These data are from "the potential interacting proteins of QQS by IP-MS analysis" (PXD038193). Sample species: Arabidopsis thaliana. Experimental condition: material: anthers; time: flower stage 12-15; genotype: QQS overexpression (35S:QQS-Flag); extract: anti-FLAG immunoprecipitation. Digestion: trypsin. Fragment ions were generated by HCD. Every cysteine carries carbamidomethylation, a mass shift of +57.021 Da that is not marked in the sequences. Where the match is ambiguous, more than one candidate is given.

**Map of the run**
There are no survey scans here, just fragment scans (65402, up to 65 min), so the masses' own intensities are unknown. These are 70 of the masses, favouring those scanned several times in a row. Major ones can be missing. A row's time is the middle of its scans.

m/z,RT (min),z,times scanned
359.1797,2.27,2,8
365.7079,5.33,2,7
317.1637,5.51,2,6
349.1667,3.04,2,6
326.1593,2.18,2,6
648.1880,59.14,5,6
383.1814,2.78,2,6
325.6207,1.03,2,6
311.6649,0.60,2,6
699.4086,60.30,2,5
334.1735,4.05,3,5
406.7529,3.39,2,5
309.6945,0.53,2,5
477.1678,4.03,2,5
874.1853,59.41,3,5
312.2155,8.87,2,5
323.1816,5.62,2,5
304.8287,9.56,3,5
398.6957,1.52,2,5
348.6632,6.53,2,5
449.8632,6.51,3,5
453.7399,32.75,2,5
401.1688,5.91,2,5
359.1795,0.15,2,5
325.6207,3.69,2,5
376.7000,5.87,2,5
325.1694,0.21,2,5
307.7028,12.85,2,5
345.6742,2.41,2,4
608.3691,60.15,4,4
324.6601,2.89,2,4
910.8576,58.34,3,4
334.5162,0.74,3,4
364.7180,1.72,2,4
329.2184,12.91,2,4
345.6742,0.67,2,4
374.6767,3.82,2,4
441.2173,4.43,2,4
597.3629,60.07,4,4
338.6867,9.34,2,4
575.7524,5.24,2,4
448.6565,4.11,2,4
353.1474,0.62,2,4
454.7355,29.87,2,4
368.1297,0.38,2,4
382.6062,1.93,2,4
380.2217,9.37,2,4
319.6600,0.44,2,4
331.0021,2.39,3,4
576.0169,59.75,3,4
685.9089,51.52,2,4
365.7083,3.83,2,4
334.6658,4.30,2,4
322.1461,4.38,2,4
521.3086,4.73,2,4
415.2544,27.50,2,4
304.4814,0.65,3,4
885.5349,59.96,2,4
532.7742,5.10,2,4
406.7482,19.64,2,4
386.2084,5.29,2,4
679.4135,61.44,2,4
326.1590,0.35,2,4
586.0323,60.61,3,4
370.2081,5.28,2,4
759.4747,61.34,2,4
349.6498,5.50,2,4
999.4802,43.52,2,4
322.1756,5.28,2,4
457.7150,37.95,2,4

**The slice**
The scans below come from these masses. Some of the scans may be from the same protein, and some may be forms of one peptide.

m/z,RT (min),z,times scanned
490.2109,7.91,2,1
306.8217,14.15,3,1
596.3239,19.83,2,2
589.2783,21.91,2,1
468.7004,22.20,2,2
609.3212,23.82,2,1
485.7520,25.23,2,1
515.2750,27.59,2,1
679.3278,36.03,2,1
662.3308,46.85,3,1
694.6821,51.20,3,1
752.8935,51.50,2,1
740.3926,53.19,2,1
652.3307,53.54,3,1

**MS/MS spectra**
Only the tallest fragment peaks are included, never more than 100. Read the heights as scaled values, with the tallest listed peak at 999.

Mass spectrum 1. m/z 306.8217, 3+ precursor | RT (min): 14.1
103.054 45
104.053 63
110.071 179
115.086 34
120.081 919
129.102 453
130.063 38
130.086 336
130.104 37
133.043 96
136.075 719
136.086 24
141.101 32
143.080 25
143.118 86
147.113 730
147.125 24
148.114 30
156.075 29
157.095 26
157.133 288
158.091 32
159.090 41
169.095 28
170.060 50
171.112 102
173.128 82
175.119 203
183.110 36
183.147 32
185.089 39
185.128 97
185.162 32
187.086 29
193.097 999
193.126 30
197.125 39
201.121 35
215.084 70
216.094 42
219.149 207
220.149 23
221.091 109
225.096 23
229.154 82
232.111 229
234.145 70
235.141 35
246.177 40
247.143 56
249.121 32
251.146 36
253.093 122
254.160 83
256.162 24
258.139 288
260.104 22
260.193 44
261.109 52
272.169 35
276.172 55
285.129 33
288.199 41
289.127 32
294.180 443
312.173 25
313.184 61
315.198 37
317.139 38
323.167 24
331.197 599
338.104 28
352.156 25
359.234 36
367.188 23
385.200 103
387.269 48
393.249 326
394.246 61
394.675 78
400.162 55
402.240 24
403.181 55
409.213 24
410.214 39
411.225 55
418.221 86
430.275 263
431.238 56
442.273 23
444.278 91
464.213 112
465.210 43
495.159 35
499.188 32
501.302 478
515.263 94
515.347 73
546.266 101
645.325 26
ID: ICVDHFK
Match probability: 98%
Source protein: Probable alpha,alpha-trehalose-phosphate synthase [UDP-forming] 7 (TPS7, Q9LMI0)
Marked peaks: 147.11 y1; 294.18 y2; 431.24 y3; 546.27 y4; 645.33 y5; 323.17 y5++; 403.18 y6++; 129.10 y1-H2O; 130.09 y1-NH3; 276.17 y2-H2O; 394.68 y6-NH3++; 400.16 internal DHF; 110.07 Imm-H; 120.08 Imm-F; 133.04 Imm-C(cam); 130.10 y1-H2O 13C; 148.11 y1 13C

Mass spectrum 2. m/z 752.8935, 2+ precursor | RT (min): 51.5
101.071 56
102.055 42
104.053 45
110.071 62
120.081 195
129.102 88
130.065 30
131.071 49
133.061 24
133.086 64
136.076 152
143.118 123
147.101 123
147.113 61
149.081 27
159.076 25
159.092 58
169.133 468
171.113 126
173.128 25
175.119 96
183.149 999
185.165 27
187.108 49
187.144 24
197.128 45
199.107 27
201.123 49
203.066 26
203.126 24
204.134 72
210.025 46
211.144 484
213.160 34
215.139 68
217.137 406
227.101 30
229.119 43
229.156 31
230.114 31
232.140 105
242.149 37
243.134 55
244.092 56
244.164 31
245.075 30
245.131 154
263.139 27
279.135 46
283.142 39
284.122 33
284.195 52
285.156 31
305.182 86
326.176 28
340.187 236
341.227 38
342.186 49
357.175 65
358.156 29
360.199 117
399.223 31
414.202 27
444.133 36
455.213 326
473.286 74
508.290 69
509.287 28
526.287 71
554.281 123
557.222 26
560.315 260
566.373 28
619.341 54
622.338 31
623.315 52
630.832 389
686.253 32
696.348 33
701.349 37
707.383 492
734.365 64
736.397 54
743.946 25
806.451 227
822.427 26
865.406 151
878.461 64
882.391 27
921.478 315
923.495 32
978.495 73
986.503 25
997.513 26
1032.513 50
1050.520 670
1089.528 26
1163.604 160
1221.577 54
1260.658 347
ID: GLLDQIMDSNLTGK
Match probability: 90%
Source protein: Receptor-like protein kinase THESEUS 1 (THE1, Q9LK35)
Marked peaks: 147.11 y1; 204.13 y2; 305.18 y3; 619.34 y6; 734.37 y7; 865.41 y8; 978.50 y9; 1221.58 y11; 171.11 b2; 284.20 b3; 399.22 b4; 129.10 y1-H2O; 187.11 y2-NH3; 1089.53 y10-NH3; 143.12 a2; 101.07 Imm-Q; 104.05 Imm-M

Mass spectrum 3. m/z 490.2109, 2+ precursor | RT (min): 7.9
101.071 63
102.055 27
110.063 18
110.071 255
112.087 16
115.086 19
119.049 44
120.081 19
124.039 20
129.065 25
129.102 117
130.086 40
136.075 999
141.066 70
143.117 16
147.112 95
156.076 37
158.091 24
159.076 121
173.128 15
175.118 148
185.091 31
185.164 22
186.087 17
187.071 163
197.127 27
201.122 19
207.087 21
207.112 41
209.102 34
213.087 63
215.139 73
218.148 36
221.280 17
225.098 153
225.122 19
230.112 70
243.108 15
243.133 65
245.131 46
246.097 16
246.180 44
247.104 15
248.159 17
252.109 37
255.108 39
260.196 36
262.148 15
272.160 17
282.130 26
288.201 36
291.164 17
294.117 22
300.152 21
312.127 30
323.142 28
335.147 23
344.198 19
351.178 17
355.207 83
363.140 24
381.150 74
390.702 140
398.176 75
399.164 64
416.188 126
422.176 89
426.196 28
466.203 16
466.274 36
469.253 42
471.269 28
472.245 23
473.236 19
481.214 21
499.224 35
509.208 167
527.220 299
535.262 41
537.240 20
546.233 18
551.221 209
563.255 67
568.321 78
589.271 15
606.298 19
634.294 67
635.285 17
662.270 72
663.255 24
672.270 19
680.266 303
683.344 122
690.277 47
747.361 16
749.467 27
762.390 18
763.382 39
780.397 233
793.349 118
ID: GEIEESCR
Match probability: 99%
Source protein: Probable alpha,alpha-trehalose-phosphate synthase [UDP-forming] 7 (TPS7, Q9LMI0)
Marked peaks: 175.12 y1; 335.15 y2; 422.18 y3; 551.22 y4; 680.27 y5; 793.35 y6; 187.07 b2; 300.15 b3; 158.09 y1-NH3; 159.08 a2; 272.16 a3; 102.06 Imm-E; 112.09 Imm-R-NH3

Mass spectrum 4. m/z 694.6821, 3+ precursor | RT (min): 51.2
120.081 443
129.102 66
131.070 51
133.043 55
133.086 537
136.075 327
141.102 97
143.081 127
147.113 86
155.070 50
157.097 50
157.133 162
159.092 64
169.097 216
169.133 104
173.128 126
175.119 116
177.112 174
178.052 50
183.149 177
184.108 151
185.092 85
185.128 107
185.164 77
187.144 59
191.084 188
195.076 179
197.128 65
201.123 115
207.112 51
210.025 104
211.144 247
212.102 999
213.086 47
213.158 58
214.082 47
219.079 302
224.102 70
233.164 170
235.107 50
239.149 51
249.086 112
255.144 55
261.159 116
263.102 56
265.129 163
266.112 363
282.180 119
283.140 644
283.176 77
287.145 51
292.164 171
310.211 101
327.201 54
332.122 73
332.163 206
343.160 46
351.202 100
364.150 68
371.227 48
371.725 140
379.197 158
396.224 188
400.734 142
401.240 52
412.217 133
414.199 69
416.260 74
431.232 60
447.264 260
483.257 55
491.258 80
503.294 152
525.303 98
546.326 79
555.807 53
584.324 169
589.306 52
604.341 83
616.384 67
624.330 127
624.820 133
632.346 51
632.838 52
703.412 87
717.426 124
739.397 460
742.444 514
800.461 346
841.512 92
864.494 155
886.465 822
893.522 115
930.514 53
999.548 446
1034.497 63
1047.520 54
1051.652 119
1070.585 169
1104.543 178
ID: SMLVASEFIGCSPSLSGAIR
Match probability: 99%
Source protein: Probable alpha,alpha-trehalose-phosphate synthase [UDP-forming] 7 (TPS7, Q9LMI0)
Marked peaks: 175.12 y1; 416.26 y4; 503.29 y5; 616.38 y6; 703.41 y7; 800.46 y8; 400.73 y8++; 1047.52 y10; 1104.54 y11; 219.08 b2; 332.16 b3; 431.23 b4; 589.31 b6; 191.08 a2; 120.08 Imm-F; 133.04 Imm-C(cam)

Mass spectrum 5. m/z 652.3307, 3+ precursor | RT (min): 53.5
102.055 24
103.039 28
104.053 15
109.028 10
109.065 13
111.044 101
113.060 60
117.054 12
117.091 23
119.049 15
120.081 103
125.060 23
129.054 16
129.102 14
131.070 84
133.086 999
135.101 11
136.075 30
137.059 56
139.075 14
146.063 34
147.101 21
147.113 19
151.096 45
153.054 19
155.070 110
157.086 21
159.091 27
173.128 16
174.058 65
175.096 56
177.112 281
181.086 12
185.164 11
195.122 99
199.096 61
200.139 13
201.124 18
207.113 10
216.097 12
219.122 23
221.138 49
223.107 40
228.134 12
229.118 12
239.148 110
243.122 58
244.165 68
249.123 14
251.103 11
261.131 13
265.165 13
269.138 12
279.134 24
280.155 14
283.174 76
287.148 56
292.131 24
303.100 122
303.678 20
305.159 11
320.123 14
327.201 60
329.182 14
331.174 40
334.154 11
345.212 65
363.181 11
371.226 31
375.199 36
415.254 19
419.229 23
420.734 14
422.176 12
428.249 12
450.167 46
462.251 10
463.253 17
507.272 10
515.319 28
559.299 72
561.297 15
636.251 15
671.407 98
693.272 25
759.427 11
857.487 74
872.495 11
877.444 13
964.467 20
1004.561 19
ID: SYTNLLDLASGNFPVMGR
Match probability: 90%
Source protein: Probable alpha,alpha-trehalose-phosphate synthase [UDP-forming] 7 (TPS7, Q9LMI0)
Marked peaks: 363.18 y3; 462.25 y4; 559.30 y5; 280.16 y5++; 877.44 y8; 964.47 y9; 251.10 b2; 223.11 a2; 104.05 Imm-M; 120.08 Imm-F; 136.08 Imm-Y

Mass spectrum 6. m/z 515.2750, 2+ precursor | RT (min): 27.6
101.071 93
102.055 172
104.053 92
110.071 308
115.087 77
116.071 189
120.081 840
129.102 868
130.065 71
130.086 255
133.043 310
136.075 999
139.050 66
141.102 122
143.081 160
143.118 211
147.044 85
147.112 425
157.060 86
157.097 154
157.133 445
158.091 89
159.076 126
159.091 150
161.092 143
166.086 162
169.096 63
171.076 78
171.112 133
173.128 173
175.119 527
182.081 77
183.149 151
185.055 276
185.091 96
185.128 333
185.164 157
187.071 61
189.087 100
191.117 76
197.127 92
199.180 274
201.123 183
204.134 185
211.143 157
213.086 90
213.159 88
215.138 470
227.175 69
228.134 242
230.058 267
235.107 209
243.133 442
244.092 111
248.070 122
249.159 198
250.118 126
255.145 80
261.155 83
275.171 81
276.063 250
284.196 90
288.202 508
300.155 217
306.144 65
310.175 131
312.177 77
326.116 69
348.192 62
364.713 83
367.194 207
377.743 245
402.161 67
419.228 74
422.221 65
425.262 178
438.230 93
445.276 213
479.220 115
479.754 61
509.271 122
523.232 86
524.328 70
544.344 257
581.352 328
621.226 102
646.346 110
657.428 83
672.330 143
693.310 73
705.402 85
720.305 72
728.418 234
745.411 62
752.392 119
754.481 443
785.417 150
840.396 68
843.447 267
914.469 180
ID: CDPLVGLGAK
Match probability: 99%
Source protein: Glyoxylate/succinic semialdehyde reductase 2, chloroplastic (GLYR2, F4I907)
Marked peaks: 147.11 y1; 275.17 y3; 445.28 y5; 544.34 y6; 657.43 y7; 754.48 y8; 377.74 y8++; 276.06 b2; 129.10 y1-H2O; 130.09 y1-NH3; 201.12 y2-NH3; 133.04 a1; 248.07 a2
Apparently also in the isolation window: LADFGVLHR, charge 2, m/z 514.29; its peaks: 175.12 y1; 185.13 b2; 300.16 b3; 312.18 y2; 425.26 y3; 524.33 y4; 581.35 y5; 728.42 y6; 843.45 y7

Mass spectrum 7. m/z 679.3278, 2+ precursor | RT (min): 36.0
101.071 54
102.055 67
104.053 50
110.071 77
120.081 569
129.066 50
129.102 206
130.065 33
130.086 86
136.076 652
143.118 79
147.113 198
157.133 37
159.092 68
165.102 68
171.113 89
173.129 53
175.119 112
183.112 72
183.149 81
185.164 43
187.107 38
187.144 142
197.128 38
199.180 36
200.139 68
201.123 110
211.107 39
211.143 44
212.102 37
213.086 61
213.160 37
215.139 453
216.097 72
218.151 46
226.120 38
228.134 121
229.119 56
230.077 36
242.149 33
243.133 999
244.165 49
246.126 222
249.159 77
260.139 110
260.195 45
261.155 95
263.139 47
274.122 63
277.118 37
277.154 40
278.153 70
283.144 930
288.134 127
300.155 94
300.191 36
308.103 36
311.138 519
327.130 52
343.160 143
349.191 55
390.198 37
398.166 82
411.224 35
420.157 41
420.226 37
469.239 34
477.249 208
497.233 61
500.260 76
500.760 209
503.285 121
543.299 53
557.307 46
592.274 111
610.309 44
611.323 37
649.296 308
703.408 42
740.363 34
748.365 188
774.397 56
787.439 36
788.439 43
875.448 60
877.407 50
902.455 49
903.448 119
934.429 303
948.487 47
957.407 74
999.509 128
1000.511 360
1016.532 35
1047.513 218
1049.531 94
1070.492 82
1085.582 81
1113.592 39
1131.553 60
ID: FYLGEVGN[Deamidated]GAAMK
Match probability: 99%
Source protein: Glyoxylate/succinic semialdehyde reductase 2, chloroplastic (GLYR2, F4I907)
Marked peaks: 147.11 y1; 278.15 y2; 349.19 y3; 420.23 y4; 477.25 y5; 592.27 y6; 649.30 y7; 748.37 y8; 877.41 y9; 934.43 y10; 1047.51 y11; 311.14 b2; 129.10 y1-H2O; 130.09 y1-NH3; 283.14 a2; 230.08 internal GN[Deamidated]G; 274.12 internal AAM; 300.16 internal LGE; 343.16 internal GEVG; 102.06 Imm-E; 104.05 Imm-M; 120.08 Imm-F; 136.08 Imm-Y

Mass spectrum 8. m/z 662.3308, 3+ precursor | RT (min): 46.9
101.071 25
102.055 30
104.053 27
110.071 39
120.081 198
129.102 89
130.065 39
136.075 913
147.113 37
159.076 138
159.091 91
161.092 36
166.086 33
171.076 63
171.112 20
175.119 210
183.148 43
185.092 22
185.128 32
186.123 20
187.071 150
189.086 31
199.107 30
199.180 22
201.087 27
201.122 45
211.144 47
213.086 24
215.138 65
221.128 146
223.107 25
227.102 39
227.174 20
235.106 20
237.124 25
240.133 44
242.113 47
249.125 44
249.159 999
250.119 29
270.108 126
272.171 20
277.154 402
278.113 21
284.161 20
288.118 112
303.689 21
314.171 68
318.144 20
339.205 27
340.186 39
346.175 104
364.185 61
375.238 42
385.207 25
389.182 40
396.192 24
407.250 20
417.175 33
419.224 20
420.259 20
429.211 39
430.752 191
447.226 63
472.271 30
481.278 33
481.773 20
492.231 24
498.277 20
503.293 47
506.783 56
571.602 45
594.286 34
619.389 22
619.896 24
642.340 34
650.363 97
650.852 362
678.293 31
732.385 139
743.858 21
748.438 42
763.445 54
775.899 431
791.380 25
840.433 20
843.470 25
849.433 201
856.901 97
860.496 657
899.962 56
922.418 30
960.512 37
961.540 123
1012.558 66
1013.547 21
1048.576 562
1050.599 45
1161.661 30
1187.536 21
ID: DATFSYPSRPDVVIFDR
Match probability: 99%
Source protein: ABC transporter B family member 2 (ABCB2, Q8LPK2)
Marked peaks: 175.12 y1; 748.44 y6; 960.51 y8; 650.85 y11++; 732.39 y12++; 775.90 y13++; 849.43 y14++; 899.96 y15++; 187.07 b2; 288.12 b3; 642.34 y11-NH3++; 840.43 y14-H2O++; 270.11 b3-H2O; 417.18 b4-H2O; 159.08 a2; 314.17 internal DVV; 120.08 Imm-F; 136.08 Imm-Y

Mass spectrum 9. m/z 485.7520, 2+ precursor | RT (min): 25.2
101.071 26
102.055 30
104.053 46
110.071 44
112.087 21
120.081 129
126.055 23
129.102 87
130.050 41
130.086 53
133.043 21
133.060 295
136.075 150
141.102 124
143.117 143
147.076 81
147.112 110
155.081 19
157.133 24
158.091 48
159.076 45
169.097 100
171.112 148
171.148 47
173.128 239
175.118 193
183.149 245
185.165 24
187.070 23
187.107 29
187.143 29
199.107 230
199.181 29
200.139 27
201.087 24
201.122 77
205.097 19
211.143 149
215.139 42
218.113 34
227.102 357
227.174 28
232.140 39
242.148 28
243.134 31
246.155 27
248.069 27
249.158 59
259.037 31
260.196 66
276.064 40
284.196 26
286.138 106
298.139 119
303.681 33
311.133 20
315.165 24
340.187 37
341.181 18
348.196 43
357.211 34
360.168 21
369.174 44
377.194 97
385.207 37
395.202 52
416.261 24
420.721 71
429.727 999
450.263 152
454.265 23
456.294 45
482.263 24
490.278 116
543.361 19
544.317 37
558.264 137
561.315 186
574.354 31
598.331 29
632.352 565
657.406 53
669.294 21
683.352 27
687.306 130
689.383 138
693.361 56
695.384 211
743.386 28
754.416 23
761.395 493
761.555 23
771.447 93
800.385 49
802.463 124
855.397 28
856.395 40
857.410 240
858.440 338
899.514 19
ID: IGLEYYGR
Match probability: 90%
Source protein: Probable alpha,alpha-trehalose-phosphate synthase [UDP-forming] 7 (TPS7, Q9LMI0) (or a close relative)
Marked peaks: 175.12 y1; 232.14 y2; 395.20 y3; 558.26 y4; 687.31 y5; 800.39 y6; 857.41 y7; 171.11 b2; 284.20 b3; 158.09 y1-NH3; 377.19 y3-H2O; 669.29 y5-H2O; 143.12 a2; 102.06 Imm-E; 112.09 Imm-R-NH3; 136.08 Imm-Y

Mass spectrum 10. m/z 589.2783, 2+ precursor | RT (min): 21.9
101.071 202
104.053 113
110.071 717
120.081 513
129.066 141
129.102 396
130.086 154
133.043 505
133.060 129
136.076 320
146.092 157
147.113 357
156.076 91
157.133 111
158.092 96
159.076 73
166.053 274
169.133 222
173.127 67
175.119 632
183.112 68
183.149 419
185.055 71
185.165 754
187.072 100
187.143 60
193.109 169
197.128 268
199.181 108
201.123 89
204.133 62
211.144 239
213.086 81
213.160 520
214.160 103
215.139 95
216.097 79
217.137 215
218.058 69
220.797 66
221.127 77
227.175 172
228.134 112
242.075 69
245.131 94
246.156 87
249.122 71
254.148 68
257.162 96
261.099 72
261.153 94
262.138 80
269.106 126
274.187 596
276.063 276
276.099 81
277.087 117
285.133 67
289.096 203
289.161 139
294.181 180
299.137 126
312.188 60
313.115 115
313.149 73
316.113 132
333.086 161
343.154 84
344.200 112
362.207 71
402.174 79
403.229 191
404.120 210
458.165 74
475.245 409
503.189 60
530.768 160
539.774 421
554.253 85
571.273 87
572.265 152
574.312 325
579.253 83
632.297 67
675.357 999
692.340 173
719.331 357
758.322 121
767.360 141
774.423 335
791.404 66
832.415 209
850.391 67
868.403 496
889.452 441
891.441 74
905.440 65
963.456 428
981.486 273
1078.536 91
ID: AGCDVTVWNR
Match probability: 90%
Source protein: Glyoxylate/succinic semialdehyde reductase 2, chloroplastic (GLYR2, F4I907)
Marked peaks: 175.12 y1; 289.16 y2; 475.25 y3; 574.31 y4; 675.36 y5; 774.42 y6; 889.45 y7; 129.07 b2; 289.10 b3; 404.12 b4; 503.19 b5; 158.09 y1-NH3; 101.07 a2; 261.10 a3; 333.09 internal GCD; 133.04 Imm-C(cam)

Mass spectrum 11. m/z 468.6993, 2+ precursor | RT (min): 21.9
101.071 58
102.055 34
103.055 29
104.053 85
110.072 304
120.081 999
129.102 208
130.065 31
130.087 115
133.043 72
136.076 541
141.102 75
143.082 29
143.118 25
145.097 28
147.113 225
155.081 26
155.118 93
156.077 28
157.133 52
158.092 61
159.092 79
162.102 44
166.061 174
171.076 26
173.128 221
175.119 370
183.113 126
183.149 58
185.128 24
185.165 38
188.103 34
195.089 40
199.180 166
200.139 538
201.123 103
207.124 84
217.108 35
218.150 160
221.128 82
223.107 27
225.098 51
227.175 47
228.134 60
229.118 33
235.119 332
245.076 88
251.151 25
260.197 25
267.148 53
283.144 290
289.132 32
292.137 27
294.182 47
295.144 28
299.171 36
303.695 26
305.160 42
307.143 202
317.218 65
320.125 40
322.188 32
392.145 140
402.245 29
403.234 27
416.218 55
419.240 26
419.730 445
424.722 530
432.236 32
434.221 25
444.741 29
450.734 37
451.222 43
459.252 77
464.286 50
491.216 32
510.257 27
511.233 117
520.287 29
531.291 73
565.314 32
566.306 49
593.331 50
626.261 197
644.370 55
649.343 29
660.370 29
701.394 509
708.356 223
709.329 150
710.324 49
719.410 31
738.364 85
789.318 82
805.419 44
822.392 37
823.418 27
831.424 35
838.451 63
ID: FYDGFCK
Match probability: 98%
Source protein: Probable alpha,alpha-trehalose-phosphate synthase [UDP-forming] 7 (TPS7, Q9LMI0)
Marked peaks: 147.11 y1; 307.14 y2; 511.23 y4; 626.26 y5; 789.32 y6; 129.10 y1-H2O; 130.09 y1-NH3; 289.13 y2-H2O; 283.14 a2; 320.13 internal DGF; 120.08 Imm-F; 133.04 Imm-C(cam); 136.08 Imm-Y

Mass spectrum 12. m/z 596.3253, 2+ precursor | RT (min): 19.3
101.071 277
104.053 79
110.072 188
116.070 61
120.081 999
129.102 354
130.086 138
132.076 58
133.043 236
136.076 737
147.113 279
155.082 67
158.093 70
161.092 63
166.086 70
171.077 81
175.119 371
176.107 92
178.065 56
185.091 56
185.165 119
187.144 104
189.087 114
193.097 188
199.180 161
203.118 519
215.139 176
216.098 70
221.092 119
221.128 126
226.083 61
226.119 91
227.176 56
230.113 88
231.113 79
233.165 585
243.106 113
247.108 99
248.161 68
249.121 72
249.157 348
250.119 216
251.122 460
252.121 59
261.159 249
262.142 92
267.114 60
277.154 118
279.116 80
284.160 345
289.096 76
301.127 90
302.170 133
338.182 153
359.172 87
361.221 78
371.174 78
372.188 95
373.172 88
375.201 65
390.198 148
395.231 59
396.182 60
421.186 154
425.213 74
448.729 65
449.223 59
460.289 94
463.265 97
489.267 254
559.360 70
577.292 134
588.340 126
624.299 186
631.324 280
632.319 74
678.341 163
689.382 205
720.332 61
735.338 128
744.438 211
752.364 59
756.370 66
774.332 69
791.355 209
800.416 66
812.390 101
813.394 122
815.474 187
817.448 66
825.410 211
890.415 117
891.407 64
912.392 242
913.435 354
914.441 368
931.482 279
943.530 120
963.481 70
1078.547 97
ID: IFNQTVVQDK
Match probability: 99%
Source protein: NPL4-like protein 2 (At2g47970, O82264)
Marked peaks: 147.11 y1; 262.14 y2; 390.20 y3; 489.27 y4; 588.34 y5; 689.38 y6; 817.45 y7; 931.48 y8; 1078.55 y9; 261.16 b2; 375.20 b3; 129.10 y1-H2O; 130.09 y1-NH3; 372.19 y3-H2O; 373.17 y3-NH3; 800.42 y7-NH3; 233.17 a2; 101.07 Imm-Q; 120.08 Imm-F

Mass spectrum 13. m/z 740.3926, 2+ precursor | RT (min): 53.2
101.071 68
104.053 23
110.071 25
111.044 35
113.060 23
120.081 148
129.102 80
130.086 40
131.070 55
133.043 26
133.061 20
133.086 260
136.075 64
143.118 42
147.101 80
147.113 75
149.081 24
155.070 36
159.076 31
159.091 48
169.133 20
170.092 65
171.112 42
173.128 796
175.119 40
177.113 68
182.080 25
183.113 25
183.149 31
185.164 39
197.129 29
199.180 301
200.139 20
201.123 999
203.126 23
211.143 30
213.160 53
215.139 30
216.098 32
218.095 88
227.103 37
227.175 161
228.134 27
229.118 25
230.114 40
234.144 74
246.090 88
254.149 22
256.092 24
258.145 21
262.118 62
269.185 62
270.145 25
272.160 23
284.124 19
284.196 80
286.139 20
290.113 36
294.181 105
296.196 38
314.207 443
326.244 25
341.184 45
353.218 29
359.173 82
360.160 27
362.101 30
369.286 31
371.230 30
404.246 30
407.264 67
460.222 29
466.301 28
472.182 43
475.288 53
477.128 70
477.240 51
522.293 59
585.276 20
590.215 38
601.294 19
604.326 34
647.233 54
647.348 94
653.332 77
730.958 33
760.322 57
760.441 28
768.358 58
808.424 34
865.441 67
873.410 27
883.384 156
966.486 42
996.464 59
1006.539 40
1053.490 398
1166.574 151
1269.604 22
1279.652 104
ID: TVLLGIDDMDIFK
Match probability: 99%
Source protein: Probable alpha,alpha-trehalose-phosphate synthase [UDP-forming] 7 (TPS7, Q9LMI0)
Marked peaks: 147.11 y1; 294.18 y2; 407.26 y3; 522.29 y4; 653.33 y5; 768.36 y6; 883.38 y7; 996.46 y8; 1053.49 y9; 1166.57 y10; 1279.65 y11; 201.12 b2; 314.21 b3; 129.10 y1-H2O; 130.09 y1-NH3; 183.11 b2-H2O; 296.20 b3-H2O; 466.30 b5-H2O; 173.13 a2; 143.12 internal LG-CO; 171.11 internal LG; 185.16 internal VL-CO; 199.18 internal LL-CO; 213.16 internal VL; 227.18 internal LL; 229.12 internal ID; 284.20 internal LLG; 286.14 internal GID; 326.24 internal VLL; 360.16 internal MDI; 362.10 internal DDM; 477.13 internal DDMD; 104.05 Imm-M; 120.08 Imm-F

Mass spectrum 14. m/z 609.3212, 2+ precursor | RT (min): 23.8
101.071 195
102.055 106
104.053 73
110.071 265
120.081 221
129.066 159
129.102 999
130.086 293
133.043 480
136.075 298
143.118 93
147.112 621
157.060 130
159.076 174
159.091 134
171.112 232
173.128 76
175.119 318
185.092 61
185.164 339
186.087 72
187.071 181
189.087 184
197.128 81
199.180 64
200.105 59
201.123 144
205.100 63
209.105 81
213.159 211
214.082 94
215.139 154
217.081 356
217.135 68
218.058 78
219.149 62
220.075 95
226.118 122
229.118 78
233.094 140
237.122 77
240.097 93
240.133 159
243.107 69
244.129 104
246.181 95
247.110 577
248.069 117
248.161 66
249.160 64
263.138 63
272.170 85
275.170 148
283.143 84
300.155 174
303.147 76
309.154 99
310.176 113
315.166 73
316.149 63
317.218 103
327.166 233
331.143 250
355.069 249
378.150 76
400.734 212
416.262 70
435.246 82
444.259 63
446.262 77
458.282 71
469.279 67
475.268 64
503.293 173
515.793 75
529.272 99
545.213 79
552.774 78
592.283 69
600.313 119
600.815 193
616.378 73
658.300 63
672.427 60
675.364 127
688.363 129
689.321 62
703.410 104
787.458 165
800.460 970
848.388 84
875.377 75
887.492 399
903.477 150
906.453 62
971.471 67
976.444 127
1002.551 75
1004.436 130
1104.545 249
Compared with scan 4, the neutral mass is about 864.40 Da lighter. The peaks in common include that scan's y1, y4, y5, y6, y7, y8, y8++ and y11.
ID: IGCSPSLSGAIR
Match probability: 99%
Source protein: Probable alpha,alpha-trehalose-phosphate synthase [UDP-forming] 7 (TPS7, Q9LMI0) (or a close relative)
Marked peaks: 175.12 y1; 416.26 y4; 503.29 y5; 616.38 y6; 703.41 y7; 800.46 y8; 400.73 y8++; 887.49 y9; 1104.55 y11; 552.77 y11++; 171.11 b2; 331.14 b3; 435.25 y9-H2O++; 143.12 a2; 303.15 a3; 600.31 prec-H2O++; 133.04 Imm-C(cam)

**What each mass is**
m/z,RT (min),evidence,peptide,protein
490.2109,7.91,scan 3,GEIEESCR,TPS7
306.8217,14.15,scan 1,ICVDHFK,TPS7
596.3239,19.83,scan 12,IFNQTVVQDK,At2g47970
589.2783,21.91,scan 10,AGCDVTVWNR,GLYR2
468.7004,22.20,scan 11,FYDGFCK,TPS7
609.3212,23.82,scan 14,IGCSPSLSGAIR,TPS7 (or a close relative)
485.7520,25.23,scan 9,IGLEYYGR,TPS7 (or a close relative)
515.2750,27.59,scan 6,CDPLVGLGAK,GLYR2
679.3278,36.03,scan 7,FYLGEVGN[Deamidated]GAAMK,GLYR2
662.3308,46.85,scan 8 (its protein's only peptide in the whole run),DATFSYPSRPDVVIFDR,ABCB2 (rests on one peptide)
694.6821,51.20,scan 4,SMLVASEFIGCSPSLSGAIR,TPS7
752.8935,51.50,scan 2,GLLDQIMDSNLTGK,THE1
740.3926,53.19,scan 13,TVLLGIDDMDIFK,TPS7
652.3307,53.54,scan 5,SYTNLLDLASGNFPVMGR,TPS7

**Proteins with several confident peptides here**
- Scans 1, 3, 4, 5, 9, 11, 13 and 14: 8 peptides of Probable alpha,alpha-trehalose-phosphate synthase [UDP-forming] 7 (TPS7, Q9LMI0). These scans cover residues 5-22, 143-149, 286-293, 333-345, 389-396, 468-487 and 541-547 of its 851 residues. 2 of the peptides could also come from a close relative.
- Scans 6, 7 and 10: 3 peptides of Glyoxylate/succinic semialdehyde reductase 2, chloroplastic (GLYR2, F4I907). These scans cover residues 88-97, 102-111 and 224-236 of its 358 residues.